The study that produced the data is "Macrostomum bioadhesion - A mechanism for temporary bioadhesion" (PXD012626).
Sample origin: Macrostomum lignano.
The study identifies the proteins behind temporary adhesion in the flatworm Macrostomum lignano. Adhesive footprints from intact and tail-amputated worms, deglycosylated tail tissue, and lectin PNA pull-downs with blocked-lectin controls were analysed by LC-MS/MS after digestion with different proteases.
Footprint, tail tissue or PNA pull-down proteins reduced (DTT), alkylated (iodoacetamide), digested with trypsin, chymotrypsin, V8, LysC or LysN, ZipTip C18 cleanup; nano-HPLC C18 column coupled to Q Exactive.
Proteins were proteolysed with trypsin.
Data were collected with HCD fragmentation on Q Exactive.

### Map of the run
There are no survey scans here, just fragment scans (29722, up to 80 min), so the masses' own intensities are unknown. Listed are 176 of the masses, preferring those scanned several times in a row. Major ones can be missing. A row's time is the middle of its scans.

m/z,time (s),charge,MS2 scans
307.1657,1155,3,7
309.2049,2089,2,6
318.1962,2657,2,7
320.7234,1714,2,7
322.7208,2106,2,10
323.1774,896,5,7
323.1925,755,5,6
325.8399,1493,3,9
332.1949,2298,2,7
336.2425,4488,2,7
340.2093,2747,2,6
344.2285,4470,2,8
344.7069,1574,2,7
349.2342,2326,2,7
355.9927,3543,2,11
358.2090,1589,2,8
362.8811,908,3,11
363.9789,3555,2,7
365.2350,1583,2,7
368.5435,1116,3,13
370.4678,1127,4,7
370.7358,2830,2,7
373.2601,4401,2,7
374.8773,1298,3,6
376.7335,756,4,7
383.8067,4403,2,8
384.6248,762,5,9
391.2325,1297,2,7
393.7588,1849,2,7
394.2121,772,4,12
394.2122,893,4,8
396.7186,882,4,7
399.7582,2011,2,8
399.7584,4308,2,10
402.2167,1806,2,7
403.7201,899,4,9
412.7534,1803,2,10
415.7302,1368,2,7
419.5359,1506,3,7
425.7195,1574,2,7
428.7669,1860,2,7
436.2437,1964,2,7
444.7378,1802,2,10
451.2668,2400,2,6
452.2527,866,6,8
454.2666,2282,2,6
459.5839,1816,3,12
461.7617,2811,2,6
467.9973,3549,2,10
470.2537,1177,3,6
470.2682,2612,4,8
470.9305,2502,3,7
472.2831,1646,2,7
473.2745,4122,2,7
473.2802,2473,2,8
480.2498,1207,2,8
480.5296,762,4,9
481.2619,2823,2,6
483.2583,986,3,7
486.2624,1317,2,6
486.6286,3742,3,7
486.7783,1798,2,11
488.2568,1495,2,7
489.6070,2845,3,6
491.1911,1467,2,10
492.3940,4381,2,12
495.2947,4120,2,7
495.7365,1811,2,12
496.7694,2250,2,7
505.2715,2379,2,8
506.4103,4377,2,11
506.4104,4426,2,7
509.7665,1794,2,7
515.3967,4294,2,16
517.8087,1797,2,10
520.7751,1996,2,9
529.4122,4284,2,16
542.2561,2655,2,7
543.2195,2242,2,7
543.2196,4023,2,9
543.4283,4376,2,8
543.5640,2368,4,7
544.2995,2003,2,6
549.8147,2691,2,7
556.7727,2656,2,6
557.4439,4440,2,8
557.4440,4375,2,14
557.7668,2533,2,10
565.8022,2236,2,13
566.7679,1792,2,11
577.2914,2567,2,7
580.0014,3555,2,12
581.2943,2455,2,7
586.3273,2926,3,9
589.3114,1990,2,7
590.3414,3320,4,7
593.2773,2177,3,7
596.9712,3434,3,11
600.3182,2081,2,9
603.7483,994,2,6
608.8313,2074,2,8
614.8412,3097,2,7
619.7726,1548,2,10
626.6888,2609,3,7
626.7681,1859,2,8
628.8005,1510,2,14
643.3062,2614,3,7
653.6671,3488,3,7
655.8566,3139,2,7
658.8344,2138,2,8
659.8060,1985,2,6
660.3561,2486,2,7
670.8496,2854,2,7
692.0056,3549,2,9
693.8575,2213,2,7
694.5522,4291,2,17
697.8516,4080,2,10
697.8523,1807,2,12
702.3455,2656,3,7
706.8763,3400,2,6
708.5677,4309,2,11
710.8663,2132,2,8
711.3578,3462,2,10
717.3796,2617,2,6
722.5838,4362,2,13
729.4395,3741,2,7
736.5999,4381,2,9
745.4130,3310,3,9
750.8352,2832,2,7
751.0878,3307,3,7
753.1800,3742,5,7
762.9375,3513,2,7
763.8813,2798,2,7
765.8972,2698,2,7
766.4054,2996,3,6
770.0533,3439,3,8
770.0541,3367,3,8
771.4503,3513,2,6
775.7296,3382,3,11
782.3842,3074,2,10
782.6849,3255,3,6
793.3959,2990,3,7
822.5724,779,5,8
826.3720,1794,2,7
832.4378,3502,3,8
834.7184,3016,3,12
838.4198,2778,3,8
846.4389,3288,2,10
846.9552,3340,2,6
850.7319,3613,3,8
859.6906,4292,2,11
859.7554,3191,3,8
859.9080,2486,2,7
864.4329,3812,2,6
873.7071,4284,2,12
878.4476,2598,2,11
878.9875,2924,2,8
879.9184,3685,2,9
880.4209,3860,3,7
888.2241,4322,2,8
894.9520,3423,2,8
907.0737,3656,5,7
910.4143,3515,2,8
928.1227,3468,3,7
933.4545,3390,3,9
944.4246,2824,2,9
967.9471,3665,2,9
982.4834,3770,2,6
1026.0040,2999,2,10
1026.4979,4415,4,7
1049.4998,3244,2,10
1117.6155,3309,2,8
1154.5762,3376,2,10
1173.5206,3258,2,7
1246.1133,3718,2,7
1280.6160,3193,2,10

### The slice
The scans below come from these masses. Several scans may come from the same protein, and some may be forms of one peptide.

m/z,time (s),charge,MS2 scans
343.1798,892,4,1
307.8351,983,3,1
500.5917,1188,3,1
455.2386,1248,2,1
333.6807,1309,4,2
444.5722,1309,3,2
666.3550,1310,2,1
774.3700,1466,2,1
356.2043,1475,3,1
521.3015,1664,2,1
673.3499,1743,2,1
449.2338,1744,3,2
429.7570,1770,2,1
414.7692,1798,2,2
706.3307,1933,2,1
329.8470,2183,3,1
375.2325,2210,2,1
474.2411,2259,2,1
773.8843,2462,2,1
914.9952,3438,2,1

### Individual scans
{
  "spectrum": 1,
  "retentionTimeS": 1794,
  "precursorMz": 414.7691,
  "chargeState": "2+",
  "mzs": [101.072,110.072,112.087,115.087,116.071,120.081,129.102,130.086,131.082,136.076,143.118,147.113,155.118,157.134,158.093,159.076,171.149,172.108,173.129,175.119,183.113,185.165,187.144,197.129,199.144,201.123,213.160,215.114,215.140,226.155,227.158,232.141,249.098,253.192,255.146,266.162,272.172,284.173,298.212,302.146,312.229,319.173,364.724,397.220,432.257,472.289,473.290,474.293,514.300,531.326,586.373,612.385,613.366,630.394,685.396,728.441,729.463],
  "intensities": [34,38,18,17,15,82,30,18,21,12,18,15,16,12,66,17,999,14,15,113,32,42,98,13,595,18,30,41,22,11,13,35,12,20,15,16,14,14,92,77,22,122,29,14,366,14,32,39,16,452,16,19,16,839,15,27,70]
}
Ranking:
#1 VVVVLSGR [99%]
Peak assignments: imm R-NH3 at 112.09; y1-NH3 at 158.09; a2 at 171.15; internal LS-CO at 173.13; y1 at 175.12; internal LS-H2O at 183.11; internal VL-CO at 185.17; b2 at 199.14; internal LS at 201.12; internal VL at 213.16; y2-NH3 at 215.11; y2 at 232.14; b3 at 298.21; y3-NH3 at 302.15; internal VVL at 312.23; y3 at 319.17; y4 at 432.26; y5-NH3 at 514.30; y5 at 531.33; y6-H2O at 612.39; y6-NH3 at 613.37; y6 at 630.39; y7 at 729.46

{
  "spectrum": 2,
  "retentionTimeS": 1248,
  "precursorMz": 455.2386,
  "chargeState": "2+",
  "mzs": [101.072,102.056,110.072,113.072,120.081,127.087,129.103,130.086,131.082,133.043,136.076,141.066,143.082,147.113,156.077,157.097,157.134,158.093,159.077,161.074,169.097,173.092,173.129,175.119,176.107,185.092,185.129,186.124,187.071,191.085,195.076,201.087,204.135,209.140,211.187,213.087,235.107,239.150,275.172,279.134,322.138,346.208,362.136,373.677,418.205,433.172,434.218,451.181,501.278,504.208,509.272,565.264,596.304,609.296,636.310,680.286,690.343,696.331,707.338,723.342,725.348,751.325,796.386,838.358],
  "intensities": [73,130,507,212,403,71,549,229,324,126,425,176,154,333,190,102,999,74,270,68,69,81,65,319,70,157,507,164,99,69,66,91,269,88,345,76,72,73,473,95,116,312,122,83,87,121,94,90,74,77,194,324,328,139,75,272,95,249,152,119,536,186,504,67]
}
Ranking:
#1 LAESYAAGK [99%]
Peak assignments: imm E at 102.06; y1-H2O at 129.10; y1-NH3 at 130.09; imm Y at 136.08; internal AA at 143.08; y1 at 147.11; a2 at 157.13; internal AE-CO at 173.09; b2 at 185.13; y2-H2O at 186.12; internal AE at 201.09; y2 at 204.14; internal YA at 235.11; y3 at 275.17; internal SYA at 322.14; y4 at 346.21; internal AESY at 451.18; y5 at 509.27; y6 at 596.30; y7-H2O at 707.34; y7 at 725.35; y8 at 796.39

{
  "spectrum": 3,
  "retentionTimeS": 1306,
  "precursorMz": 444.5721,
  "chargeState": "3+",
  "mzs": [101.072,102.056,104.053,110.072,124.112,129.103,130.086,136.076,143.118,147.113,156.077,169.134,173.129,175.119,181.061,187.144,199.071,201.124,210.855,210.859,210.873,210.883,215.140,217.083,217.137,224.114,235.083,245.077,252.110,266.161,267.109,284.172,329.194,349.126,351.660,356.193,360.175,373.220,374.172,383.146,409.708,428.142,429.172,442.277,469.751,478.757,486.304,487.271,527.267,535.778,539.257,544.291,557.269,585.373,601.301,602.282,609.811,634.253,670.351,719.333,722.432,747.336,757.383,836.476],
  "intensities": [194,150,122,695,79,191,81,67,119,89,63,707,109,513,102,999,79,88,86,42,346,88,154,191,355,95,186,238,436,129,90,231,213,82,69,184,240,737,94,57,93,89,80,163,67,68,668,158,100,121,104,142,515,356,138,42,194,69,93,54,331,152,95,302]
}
Ranking:
#1 IMNHNHVLPTR [99%]
Peak assignments: imm M at 104.05; imm H at 110.07; y1 at 175.12; a2 at 217.14; internal NH-CO at 224.11; internal NH at 252.11; y3-NH3 at 356.19; y3 at 373.22; b6(2+) at 374.17; y8-NH3(2+) at 478.76; y4 at 486.30; y8(2+) at 487.27; y9-NH3(2+) at 535.78; y9(2+) at 544.29; y5 at 585.37; y10-NH3(2+) at 601.30; y10(2+) at 609.81; y6 at 722.43; b6 at 747.34; y7 at 836.48

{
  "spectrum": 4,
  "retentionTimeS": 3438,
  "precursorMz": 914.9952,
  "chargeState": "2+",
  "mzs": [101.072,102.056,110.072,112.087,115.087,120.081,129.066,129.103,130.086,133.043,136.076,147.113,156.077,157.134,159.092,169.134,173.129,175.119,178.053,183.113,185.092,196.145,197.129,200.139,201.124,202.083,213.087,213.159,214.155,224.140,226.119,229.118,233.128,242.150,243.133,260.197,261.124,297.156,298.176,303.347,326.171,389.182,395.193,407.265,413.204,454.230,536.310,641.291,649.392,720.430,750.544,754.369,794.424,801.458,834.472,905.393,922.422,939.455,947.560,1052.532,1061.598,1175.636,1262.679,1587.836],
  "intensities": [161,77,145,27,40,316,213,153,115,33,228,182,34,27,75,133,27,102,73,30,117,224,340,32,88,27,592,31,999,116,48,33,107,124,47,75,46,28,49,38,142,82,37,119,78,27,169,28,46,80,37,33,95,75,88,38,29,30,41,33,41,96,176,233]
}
Ranking:
#1 QIPDLSNNLNAIEFLK [99%]
Peak assignments: a1 at 101.07; imm E at 102.06; imm F at 120.08; y1-H2O at 129.10; y1-NH3 at 130.09; y1 at 147.11; internal LS-CO at 173.13; internal LS-H2O at 183.11; internal PD-CO at 185.09; internal LS at 201.12; internal SN at 202.08; internal PD at 213.09; a2 at 214.16; b2-H2O at 224.14; internal DL at 229.12; b2 at 242.15; internal IE at 243.13; y2 at 260.20; internal IPD at 326.17; y3 at 407.27; internal PDLS at 413.20; b4 at 454.23; y4 at 536.31; internal PDLSNN at 641.29; y5 at 649.39; y6 at 720.43; y14(2+) at 794.42; y7 at 834.47; y8 at 947.56; y9 at 1061.60; y10 at 1175.64; y11 at 1262.68; y14 at 1587.84

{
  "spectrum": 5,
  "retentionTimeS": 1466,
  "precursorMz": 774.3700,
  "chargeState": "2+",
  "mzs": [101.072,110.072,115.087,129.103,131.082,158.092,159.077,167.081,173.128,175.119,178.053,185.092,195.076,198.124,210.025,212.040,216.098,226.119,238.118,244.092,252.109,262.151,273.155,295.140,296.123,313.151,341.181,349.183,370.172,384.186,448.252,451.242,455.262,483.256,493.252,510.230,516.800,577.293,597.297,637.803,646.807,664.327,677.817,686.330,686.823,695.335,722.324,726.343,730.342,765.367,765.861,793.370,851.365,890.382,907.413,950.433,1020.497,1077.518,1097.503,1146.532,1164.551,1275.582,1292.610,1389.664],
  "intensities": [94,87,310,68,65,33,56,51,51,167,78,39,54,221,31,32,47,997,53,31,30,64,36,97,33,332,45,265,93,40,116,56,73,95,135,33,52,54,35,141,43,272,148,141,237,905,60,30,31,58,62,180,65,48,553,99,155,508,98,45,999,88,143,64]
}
Ranking:
#1 ASPQSGINESEVSSR [99%]
Peak assignments: imm Q at 101.07; a2 at 131.08; y1-NH3 at 158.09; b2 at 159.08; internal SP-H2O at 167.08; y1 at 175.12; internal SP at 185.09; internal PQ-CO at 198.12; internal QS at 216.10; internal PQ at 226.12; b3-H2O at 238.12; internal NE at 244.09; y2 at 262.15; internal SPQ-H2O at 295.14; internal SPQ at 313.15; y3 at 349.18; internal PQSG at 370.17; b4 at 384.19; y4 at 448.25; internal PQSGI at 483.26; b6-H2O at 510.23; y5 at 577.29; internal PQSGIN at 597.30; y12-H2O(2+) at 637.80; y12(2+) at 646.81; y6 at 664.33; y13-H2O(2+) at 686.33; y13-NH3(2+) at 686.82; y13(2+) at 695.34; y14-NH3(2+) at 730.34; precursor-H2O(2+) at 765.37; precursor-NH3(2+) at 765.86; y7 at 793.37; y8-NH3 at 890.38; y8 at 907.41; y9 at 1020.50; y10 at 1077.52; y11-H2O at 1146.53; y11 at 1164.55; y12-NH3 at 1275.58; y12 at 1292.61; y13 at 1389.66

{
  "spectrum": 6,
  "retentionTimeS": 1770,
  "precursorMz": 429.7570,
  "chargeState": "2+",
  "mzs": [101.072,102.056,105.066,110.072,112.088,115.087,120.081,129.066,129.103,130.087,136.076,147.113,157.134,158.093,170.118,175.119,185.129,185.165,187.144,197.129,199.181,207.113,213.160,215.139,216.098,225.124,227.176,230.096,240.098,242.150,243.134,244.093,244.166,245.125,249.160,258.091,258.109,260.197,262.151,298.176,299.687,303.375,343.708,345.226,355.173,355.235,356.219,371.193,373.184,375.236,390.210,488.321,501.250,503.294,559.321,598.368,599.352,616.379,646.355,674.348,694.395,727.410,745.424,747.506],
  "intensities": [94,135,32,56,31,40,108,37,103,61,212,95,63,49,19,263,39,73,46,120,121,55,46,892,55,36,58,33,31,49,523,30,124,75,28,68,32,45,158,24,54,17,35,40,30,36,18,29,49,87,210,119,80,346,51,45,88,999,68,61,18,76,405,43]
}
Ranking:
#1 LELIQSR [90%]
Peak assignments: imm Q at 101.07; imm E at 102.06; imm R-NH3 at 112.09; y1-NH3 at 158.09; y1 at 175.12; internal LI-CO at 199.18; a2 at 215.14; internal QS at 216.10; b2-H2O at 225.12; internal LI at 227.18; internal IQ at 242.15; b2 at 243.13; y2-NH3 at 245.13; y2 at 262.15; y5-H2O(2+) at 299.69; internal LIQ at 355.24; b3 at 356.22; y3-NH3 at 373.18; y3 at 390.21; y4 at 503.29; y5-H2O at 598.37; y5-NH3 at 599.35; y5 at 616.38; y6-H2O at 727.41; y6 at 745.42

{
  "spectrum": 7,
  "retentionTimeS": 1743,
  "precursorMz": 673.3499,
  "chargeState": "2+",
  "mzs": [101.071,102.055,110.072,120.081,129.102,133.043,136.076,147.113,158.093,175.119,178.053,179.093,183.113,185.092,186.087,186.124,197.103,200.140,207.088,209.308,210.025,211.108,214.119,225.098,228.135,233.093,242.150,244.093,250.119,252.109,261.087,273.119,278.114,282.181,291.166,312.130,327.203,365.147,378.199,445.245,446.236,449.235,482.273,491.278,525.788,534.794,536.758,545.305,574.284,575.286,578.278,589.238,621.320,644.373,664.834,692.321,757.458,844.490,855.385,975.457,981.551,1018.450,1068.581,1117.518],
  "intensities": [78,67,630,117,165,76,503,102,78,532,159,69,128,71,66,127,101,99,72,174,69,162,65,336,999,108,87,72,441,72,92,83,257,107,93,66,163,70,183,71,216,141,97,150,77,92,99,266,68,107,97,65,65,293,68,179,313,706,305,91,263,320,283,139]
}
Ranking:
#1 NYSHSLVVGVDR [99%]
Peak assignments: imm H at 110.07; imm Y at 136.08; y1-NH3 at 158.09; y1 at 175.12; internal SH-CO at 197.10; internal SH-H2O at 207.09; internal SH at 225.10; a2 at 250.12; b2-NH3 at 261.09; y2-NH3 at 273.12; b2 at 278.11; internal SHS at 312.13; b3 at 365.15; y4 at 446.24; y9-H2O(2+) at 482.27; y9(2+) at 491.28; y10-H2O(2+) at 525.79; y10(2+) at 534.79; y5 at 545.31; b5 at 589.24; y6 at 644.37; precursor-NH3(2+) at 664.83; y7 at 757.46; y8 at 844.49; y9 at 981.55; y10 at 1068.58

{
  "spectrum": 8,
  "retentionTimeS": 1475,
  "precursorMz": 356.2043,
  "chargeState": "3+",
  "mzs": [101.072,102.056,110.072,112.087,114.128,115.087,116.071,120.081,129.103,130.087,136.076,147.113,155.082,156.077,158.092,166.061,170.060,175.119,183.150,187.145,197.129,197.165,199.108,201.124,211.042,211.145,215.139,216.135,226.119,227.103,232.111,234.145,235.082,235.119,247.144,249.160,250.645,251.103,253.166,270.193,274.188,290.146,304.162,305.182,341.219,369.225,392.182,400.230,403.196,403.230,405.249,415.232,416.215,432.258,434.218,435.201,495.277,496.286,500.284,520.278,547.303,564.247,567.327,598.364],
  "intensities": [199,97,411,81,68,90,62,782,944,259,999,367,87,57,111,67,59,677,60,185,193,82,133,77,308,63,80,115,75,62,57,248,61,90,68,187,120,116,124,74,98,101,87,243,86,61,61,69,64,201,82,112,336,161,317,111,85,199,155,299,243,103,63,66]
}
Ranking:
#1 LRPEAPLDR [85%]
#2 KLYDIQASK via the M+1 peak [5%]
Peak assignments for the leading candidate: imm E at 102.06; imm R-NH3 at 112.09; y1-NH3 at 158.09; y1 at 175.12; y4(2+) at 250.65; b2-NH3 at 253.17; b2 at 270.19; y2 at 290.15; y3 at 403.23; b4 at 496.29; y4 at 500.28; b5 at 567.33

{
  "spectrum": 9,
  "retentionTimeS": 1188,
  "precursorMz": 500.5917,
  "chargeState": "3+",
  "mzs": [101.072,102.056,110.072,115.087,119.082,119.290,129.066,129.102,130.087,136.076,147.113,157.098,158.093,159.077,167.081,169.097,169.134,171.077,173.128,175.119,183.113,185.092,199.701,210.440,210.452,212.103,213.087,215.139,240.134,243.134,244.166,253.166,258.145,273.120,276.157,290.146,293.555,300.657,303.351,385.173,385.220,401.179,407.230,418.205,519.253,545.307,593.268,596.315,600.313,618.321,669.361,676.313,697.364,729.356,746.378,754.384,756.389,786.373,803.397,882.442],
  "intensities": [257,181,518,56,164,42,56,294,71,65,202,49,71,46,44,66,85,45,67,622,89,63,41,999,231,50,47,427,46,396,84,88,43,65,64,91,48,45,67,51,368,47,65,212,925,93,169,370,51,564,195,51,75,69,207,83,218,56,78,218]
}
Ranking:
#1 IRDPNTGQVTQDR [99%]
Peak assignments: imm Q at 101.07; y1-NH3 at 158.09; internal TG at 159.08; y1 at 175.12; internal DP-CO at 185.09; internal PN at 212.10; internal DP at 213.09; b2-NH3 at 253.17; y2-NH3 at 273.12; y2 at 290.15; y5-H2O(2+) at 300.66; b3 at 385.22; y3-NH3 at 401.18; y3 at 418.21; y4 at 519.25; b5 at 596.32; y5-H2O at 600.31; y5 at 618.32; b6 at 697.36; y6-NH3 at 729.36; y6 at 746.38; b7 at 754.38; y7-NH3 at 786.37; y7 at 803.40; b8 at 882.44

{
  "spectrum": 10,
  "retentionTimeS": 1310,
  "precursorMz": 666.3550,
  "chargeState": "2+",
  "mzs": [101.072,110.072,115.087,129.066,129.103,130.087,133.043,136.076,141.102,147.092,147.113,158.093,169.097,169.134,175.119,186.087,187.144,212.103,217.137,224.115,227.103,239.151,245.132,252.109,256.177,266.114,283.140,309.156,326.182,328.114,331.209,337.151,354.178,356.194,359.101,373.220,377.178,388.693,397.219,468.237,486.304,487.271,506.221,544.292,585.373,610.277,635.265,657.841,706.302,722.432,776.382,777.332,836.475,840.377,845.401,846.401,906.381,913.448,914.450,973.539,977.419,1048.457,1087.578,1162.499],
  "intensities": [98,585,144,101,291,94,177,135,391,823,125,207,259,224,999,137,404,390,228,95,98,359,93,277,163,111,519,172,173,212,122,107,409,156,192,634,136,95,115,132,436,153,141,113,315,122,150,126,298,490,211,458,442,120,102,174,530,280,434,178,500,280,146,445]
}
Same neutral mass as scan 3, at another charge and at about the same time. Recurring here: that scan's y1, y3, y4, y5, y6, y7, y8(2+) and y9(2+).
Ranking:
#1 IMNHNHVLPTR [99%]
Peak assignments: imm H at 110.07; y1-NH3 at 158.09; y1 at 175.12; a2 at 217.14; b2 at 245.13; y3-NH3 at 356.19; y3 at 373.22; y4 at 486.30; y8(2+) at 487.27; y9(2+) at 544.29; y5 at 585.37; b5 at 610.28; precursor-NH3(2+) at 657.84; y6 at 722.43; y7 at 836.48; b7 at 846.40; y8 at 973.54; y9 at 1087.58

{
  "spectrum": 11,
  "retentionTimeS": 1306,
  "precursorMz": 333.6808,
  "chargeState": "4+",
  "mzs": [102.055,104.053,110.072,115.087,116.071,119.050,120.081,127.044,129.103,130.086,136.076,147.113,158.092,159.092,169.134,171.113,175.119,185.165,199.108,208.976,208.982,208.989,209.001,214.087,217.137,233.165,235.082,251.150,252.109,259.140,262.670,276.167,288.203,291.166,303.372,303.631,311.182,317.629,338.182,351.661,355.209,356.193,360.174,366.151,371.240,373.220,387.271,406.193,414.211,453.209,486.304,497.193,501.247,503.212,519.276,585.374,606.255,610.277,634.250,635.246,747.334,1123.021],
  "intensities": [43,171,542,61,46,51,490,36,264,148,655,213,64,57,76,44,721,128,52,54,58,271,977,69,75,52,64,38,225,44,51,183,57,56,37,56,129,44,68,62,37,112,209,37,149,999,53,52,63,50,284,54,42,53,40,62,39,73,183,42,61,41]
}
Same neutral mass as scan 3, at another charge and at about the same time. The peaks in common include that scan's b6, y1, y3, y4 and y5.
Ranking:
#1 IMNHNHVLPTR [99%]
Peak assignments: imm M at 104.05; imm H at 110.07; y1-NH3 at 158.09; y1 at 175.12; a2 at 217.14; y2-NH3 at 259.14; y2 at 276.17; y3-H2O at 355.21; y3-NH3 at 356.19; internal NHN at 366.15; y3 at 373.22; y4 at 486.30; internal MNHN at 497.19; internal NHNH at 503.21; y5 at 585.37; b5 at 610.28; b6 at 747.33

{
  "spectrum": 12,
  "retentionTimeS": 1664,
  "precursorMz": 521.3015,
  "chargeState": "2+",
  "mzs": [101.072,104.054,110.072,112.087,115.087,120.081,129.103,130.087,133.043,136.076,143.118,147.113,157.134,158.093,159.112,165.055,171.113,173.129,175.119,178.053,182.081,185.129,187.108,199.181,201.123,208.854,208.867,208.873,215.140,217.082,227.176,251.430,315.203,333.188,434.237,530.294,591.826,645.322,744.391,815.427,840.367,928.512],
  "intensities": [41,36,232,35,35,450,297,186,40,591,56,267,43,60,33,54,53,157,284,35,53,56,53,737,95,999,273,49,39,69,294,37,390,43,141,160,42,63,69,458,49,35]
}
Ranking:
#1 IIAVDTNPAK [99%]
Peak assignments: y1-H2O at 129.10; y1-NH3 at 130.09; y1 at 147.11; a2 at 199.18; y2-NH3 at 201.12; b2 at 227.18; y3 at 315.20; y5 at 530.29; y6 at 645.32; y7 at 744.39; y8 at 815.43; y9 at 928.51

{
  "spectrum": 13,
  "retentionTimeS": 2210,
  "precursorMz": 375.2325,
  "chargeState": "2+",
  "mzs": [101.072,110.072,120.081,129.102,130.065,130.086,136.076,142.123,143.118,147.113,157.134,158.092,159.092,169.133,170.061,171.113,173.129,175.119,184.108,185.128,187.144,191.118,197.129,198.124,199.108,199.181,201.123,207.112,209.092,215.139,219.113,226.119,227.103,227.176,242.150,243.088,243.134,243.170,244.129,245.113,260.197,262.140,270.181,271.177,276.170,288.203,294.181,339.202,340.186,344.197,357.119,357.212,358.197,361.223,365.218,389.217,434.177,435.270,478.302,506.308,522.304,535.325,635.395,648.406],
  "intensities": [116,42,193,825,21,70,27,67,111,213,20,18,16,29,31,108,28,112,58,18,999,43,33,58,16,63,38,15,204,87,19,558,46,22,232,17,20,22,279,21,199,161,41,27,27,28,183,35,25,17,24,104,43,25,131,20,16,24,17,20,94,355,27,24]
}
Ranking:
#1 TIGIAFK [99%]
Peak assignments: imm F at 120.08; y1-H2O at 129.10; y1-NH3 at 130.09; y1 at 147.11; a2 at 187.14; b2-H2O at 197.13; b2 at 215.14; internal GIA at 242.15; y2-H2O at 276.17; y2 at 294.18; y3 at 365.22; internal GIAF at 389.22; y4 at 478.30; y5 at 535.33; y6 at 648.41

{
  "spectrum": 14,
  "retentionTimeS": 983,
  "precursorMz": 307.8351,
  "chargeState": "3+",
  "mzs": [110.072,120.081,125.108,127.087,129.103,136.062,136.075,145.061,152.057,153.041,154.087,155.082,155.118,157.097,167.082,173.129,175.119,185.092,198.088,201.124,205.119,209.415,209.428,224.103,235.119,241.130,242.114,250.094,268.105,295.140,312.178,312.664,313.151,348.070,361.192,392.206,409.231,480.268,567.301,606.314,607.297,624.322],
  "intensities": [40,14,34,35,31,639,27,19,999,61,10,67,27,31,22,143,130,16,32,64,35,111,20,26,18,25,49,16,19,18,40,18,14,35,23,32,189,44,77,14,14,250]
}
Ranking:
#1 LSPGSAPHR [99%]
Peak assignments: imm H at 110.07; a2 at 173.13; y1 at 175.12; b2 at 201.12; y3(2+) at 205.12; internal SPG-H2O at 224.10; y7(3+) at 241.13; internal SPG at 242.11; y2 at 312.18; y6(2+) at 312.66; internal PGSA at 313.15; y7(2+) at 361.19; y3-NH3 at 392.21; y3 at 409.23; y4 at 480.27; y5 at 567.30; y6-H2O at 606.31; y6-NH3 at 607.30; y6 at 624.32

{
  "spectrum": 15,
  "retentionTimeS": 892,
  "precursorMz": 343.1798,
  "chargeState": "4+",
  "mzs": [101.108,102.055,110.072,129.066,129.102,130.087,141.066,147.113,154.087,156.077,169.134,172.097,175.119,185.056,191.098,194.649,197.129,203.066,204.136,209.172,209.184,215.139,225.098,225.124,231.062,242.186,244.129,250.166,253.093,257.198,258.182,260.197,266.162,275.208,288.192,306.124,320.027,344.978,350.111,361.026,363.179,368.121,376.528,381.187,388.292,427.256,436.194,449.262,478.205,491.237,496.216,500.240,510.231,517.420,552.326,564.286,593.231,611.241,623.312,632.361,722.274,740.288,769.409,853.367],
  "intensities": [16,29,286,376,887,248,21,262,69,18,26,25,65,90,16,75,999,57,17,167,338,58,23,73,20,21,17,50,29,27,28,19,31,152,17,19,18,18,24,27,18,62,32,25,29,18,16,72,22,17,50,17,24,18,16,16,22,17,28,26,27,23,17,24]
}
Ranking:
#1 EIDDHKDEIKK [95%]
Peak assignments: imm K at 101.11; a1 at 102.06; imm H at 110.07; y1-H2O at 129.10; y1-NH3 at 130.09; y1 at 147.11; y3(2+) at 194.65; a2 at 215.14; b2-H2O at 225.12; y4-H2O(2+) at 250.17; y2-H2O at 257.20; y2-NH3 at 258.18; y2 at 275.21; internal DDH at 368.12; y9(3+) at 376.53; internal DHK at 381.19; y3 at 388.29; y7(2+) at 449.26; internal DDHK at 496.22; internal HKDE at 510.23; y9(2+) at 564.29; y5 at 632.36; b7 at 853.37

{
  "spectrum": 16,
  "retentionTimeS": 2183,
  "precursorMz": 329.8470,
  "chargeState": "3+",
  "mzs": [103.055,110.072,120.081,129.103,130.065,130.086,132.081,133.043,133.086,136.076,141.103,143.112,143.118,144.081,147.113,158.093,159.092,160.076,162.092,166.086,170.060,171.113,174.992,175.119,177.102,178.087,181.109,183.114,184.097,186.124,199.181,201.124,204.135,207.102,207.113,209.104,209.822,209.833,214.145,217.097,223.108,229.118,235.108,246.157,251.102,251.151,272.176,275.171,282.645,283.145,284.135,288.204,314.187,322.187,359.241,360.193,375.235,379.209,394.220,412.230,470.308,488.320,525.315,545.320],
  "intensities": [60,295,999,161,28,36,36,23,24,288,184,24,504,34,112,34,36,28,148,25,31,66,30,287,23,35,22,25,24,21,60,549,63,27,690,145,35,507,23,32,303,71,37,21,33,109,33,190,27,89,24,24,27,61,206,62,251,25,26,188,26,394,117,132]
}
Ranking:
#1 SFDLLHAGK [90%]
Peak assignments: imm H at 110.07; imm F at 120.08; y1-H2O at 129.10; y1-NH3 at 130.09; y1 at 147.11; y2-H2O at 186.12; y2 at 204.14; a2 at 207.11; b2-H2O at 217.10; b2 at 235.11; y3 at 275.17; internal LHA at 322.19; internal LHAG at 379.21; y4-H2O at 394.22; y4 at 412.23; y5 at 525.32

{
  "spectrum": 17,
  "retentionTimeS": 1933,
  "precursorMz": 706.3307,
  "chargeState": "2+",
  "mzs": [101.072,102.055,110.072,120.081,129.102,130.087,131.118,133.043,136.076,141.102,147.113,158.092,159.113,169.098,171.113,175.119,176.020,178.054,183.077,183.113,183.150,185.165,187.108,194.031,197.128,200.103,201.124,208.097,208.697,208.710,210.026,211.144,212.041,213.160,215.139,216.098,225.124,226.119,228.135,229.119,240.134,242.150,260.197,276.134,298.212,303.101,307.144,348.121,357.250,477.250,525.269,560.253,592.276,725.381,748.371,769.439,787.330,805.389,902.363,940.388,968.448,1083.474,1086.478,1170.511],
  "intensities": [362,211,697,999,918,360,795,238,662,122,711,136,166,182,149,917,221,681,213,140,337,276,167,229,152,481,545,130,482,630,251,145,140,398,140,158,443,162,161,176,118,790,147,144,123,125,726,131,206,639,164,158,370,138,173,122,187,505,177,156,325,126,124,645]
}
Ranking:
#1 IQSDYGGVDGLC[Carbamidomethyl]K [99%]
Peak assignments: imm Q at 101.07; y1-H2O at 129.10; y1-NH3 at 130.09; imm C(cam) at 133.04; imm Y at 136.08; y1 at 147.11; b2-NH3 at 225.12; b2 at 242.15; y2 at 307.14; y4 at 477.25; y5 at 592.28; y7 at 748.37; y8 at 805.39; y9 at 968.45; y10 at 1083.47; y11 at 1170.51

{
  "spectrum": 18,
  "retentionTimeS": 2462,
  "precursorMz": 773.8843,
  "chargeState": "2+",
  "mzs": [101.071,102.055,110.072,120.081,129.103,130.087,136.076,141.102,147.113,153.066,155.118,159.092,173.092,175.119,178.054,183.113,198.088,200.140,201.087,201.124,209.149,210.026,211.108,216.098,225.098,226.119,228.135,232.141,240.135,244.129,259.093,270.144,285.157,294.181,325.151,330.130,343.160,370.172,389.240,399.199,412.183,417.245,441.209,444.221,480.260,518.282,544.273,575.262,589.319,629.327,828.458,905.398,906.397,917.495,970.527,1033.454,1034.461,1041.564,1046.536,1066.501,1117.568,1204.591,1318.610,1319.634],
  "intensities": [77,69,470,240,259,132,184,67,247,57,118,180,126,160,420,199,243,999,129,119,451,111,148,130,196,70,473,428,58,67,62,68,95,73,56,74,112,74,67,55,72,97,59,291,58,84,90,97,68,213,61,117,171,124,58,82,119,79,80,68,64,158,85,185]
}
Ranking:
#1 NLDSAETNLAELEK [99%]
Peak assignments: imm E at 102.06; y1-H2O at 129.10; y1-NH3 at 130.09; y1 at 147.11; a2 at 200.14; b2-NH3 at 211.11; b2 at 228.14; b3-H2O at 325.15; b3 at 343.16; y3 at 389.24; b4-H2O at 412.18; y4 at 518.28; y5 at 589.32; y8 at 917.50; y9 at 1046.54; y10 at 1117.57; y12 at 1319.63

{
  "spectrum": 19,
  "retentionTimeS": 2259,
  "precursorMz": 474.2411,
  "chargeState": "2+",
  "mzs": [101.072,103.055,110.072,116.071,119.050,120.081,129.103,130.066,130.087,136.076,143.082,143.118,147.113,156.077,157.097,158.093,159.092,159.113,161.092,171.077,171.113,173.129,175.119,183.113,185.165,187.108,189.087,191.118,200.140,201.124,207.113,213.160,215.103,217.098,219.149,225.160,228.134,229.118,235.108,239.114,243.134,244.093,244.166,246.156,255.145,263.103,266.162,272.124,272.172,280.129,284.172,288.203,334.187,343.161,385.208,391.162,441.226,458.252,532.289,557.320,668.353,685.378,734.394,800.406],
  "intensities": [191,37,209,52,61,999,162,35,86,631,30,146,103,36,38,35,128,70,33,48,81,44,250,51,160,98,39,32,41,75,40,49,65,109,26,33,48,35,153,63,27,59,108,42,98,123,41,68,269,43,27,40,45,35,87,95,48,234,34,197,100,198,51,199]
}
Ranking:
#1 FDQVWPR [99%]
Peak assignments: imm Q at 101.07; imm F at 120.08; y1-NH3 at 158.09; imm W at 159.09; y1 at 175.12; internal QV-CO at 200.14; internal QV at 228.13; a2 at 235.11; internal DQ at 244.09; y2-NH3 at 255.15; b2 at 263.10; y2 at 272.17; internal DQV at 343.16; b3 at 391.16; y3-NH3 at 441.23; y3 at 458.25; y4 at 557.32; y5-NH3 at 668.35; y5 at 685.38; y6 at 800.41

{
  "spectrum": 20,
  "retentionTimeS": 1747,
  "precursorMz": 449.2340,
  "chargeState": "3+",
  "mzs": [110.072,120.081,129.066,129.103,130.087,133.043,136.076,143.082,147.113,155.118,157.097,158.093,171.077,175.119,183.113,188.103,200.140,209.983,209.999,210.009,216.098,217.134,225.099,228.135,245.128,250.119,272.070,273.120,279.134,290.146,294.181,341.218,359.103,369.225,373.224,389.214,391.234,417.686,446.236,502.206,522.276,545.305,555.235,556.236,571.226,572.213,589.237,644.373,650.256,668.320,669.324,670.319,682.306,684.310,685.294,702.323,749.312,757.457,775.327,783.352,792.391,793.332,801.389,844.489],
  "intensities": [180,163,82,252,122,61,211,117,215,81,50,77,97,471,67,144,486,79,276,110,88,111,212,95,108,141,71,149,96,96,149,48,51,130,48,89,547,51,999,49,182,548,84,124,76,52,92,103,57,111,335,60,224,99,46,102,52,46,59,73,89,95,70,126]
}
The same neutral mass as scan 7, in a different charge state and at about the same time. The peaks in common include scan 7's b5, y1, y4, y5, y6, y7 and y8.
Ranking:
#1 NYSHSLVVGVDR [99%]
Peak assignments: imm H at 110.07; imm Y at 136.08; y1-NH3 at 158.09; y1 at 175.12; a2 at 250.12; y2-NH3 at 273.12; y2 at 290.15; y3 at 389.21; y4 at 446.24; b4 at 502.21; y5 at 545.31; b5-H2O at 571.23; b5-NH3 at 572.21; b5 at 589.24; y6 at 644.37; b6-H2O at 684.31; b6-NH3 at 685.29; b6 at 702.32; y7 at 757.46; b7 at 801.39; y8 at 844.49
Looks chimeric with: NTC[Carbamidomethyl]MPFK, charge 2, m/z 449.20; its peaks: y1 at 147.11; b2 at 216.10; y2 at 294.18; y3 at 391.23; y4 at 522.28; y5 at 682.31; y6 at 783.35

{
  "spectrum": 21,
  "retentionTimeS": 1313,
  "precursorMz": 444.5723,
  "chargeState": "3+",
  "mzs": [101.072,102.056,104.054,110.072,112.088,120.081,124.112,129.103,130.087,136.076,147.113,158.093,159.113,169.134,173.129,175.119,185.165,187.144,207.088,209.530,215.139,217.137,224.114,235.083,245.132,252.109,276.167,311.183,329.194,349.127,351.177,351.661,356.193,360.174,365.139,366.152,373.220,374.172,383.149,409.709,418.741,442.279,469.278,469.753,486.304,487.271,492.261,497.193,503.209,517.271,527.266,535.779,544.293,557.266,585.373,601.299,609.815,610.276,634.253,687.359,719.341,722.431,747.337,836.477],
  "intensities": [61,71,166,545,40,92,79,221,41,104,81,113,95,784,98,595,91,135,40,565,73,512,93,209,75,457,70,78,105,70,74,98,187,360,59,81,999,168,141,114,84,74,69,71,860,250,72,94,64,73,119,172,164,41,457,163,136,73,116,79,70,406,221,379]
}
The same neutral mass as scan 10, at another charge and at about the same time. Shared peaks include that scan's y1, y3, y4, y5, y6, y7, y8(2+) and y9(2+).
Ranking:
#1 IMNHNHVLPTR [99%]
Peak assignments: imm M at 104.05; imm H at 110.07; imm R-NH3 at 112.09; y1-NH3 at 158.09; y1 at 175.12; a2 at 217.14; internal NH-CO at 224.11; b2 at 245.13; internal NH at 252.11; y2 at 276.17; internal NHV at 351.18; y3-NH3 at 356.19; internal NHN at 366.15; y3 at 373.22; b6(2+) at 374.17; internal MNH at 383.15; y7(2+) at 418.74; y4-NH3 at 469.28; y4 at 486.30; y8(2+) at 487.27; internal MNHN at 497.19; internal NHNH at 503.21; y9-NH3(2+) at 535.78; y9(2+) at 544.29; y5 at 585.37; y10-NH3(2+) at 601.30; y10(2+) at 609.82; b5 at 610.28; a6 at 719.34; y6 at 722.43; b6 at 747.34; y7 at 836.48

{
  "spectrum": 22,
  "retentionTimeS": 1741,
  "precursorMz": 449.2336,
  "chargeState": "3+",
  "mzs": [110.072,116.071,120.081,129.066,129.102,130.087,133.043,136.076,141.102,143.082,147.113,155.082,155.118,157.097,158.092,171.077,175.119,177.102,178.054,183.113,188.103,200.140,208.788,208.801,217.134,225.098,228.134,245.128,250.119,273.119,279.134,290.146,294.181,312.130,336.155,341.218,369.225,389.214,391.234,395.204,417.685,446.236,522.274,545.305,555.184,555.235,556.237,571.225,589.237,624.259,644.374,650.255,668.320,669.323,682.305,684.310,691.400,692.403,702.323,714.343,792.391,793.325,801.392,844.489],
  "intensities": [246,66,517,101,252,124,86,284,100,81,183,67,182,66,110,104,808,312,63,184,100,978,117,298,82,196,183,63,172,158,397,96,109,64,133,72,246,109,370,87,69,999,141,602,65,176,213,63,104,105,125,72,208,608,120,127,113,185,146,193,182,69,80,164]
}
The same precursor as scan 20 and at about the same time. The peaks in common include scan 20's b7, y1, y2, y3, y4, y5, y6 and y8.
Ranking:
#1 NYSHSLVVGVDR [99%]
Peak assignments: imm H at 110.07; imm Y at 136.08; y1-NH3 at 158.09; y1 at 175.12; a2 at 250.12; y2-NH3 at 273.12; y2 at 290.15; internal SHS at 312.13; y3 at 389.21; y4 at 446.24; y5 at 545.31; b5-H2O at 571.23; b5 at 589.24; y6 at 644.37; b6-H2O at 684.31; b6 at 702.32; b7 at 801.39; y8 at 844.49

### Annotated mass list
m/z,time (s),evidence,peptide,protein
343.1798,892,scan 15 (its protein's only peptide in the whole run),EIDDHKDEIKK,WD_REPEATS_REGION domain-containing protein (A0A1I8GKQ9) (rests on one peptide)
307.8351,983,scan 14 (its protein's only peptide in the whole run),LSPGSAPHR,"Ferrochelatase, mitochondrial (A0A1I8G7S7) (rests on one peptide)"
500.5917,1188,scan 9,IRDPNTGQVTQDR,Calcium-transporting ATPase (A0A267EDT2)
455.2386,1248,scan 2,LAESYAAGK,Uncharacterized protein (A0A267G7K5)
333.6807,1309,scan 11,IMNHNHVLPTR,60S ribosomal protein L27 (A0A1I8INX3)
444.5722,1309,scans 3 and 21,IMNHNHVLPTR,60S ribosomal protein L27 (A0A1I8INX3)
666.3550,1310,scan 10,IMNHNHVLPTR,60S ribosomal protein L27 (A0A1I8INX3)
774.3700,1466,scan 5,ASPQSGINESEVSSR,Calcium-transporting ATPase (A0A267EDT2)
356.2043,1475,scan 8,LRPEAPLDR,Uncharacterized protein (A0A267G7K5)
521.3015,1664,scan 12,IIAVDTNPAK,Uncharacterized protein (A0A267G7K5)
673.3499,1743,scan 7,NYSHSLVVGVDR,60S ribosomal protein L27 (A0A1I8INX3)
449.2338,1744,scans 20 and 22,NYSHSLVVGVDR,60S ribosomal protein L27 (A0A1I8INX3)
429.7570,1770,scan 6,LELIQSR,-
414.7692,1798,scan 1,VVVVLSGR,60S ribosomal protein L27 (A0A1I8INX3)
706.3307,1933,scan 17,IQSDYGGVDGLC[Carbamidomethyl]K,Calcium-transporting ATPase (A0A267EDT2)
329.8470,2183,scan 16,SFDLLHAGK,Uncharacterized protein (A0A267G7K5)
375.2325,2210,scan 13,TIGIAFK,Calcium-transporting ATPase (A0A267EDT2)
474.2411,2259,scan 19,FDQVWPR,Calcium-transporting ATPase (A0A267EDT2)
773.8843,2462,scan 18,NLDSAETNLAELEK,Prefoldin subunit 3 (A0A267F8L0)
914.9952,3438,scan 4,QIPDLSNNLNAIEFLK,Prefoldin subunit 3 (A0A267F8L0)

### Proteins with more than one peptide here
- Scans 1, 3, 7, 10, 11, 20, 21 and 22: 3 peptides of 60S ribosomal protein L27 (A0A1I8INX3). These scans cover residues 11-18, 48-59 and 85-95 of its 444 residues.
- Scans 2, 8, 12 and 16: 4 peptides of Uncharacterized protein (BOX15_Mlig021965g2, A0A267G7K5). These scans cover residues 158-166, 217-226, 330-338 and 357-365 of its 376 residues.
- Scans 4 and 18: 2 peptides of Prefoldin subunit 3 (BOX15_Mlig008434g2, A0A267F8L0). These scans cover residues 74-89 and 142-155 of its 192 residues.
- Scans 5, 9, 13, 17 and 19: 5 peptides of Calcium-transporting ATPase (BOX15_Mlig031076g1, A0A267EDT2). These scans cover residues 32-44, 48-62, 637-643 and 745-764 of its 1197 residues.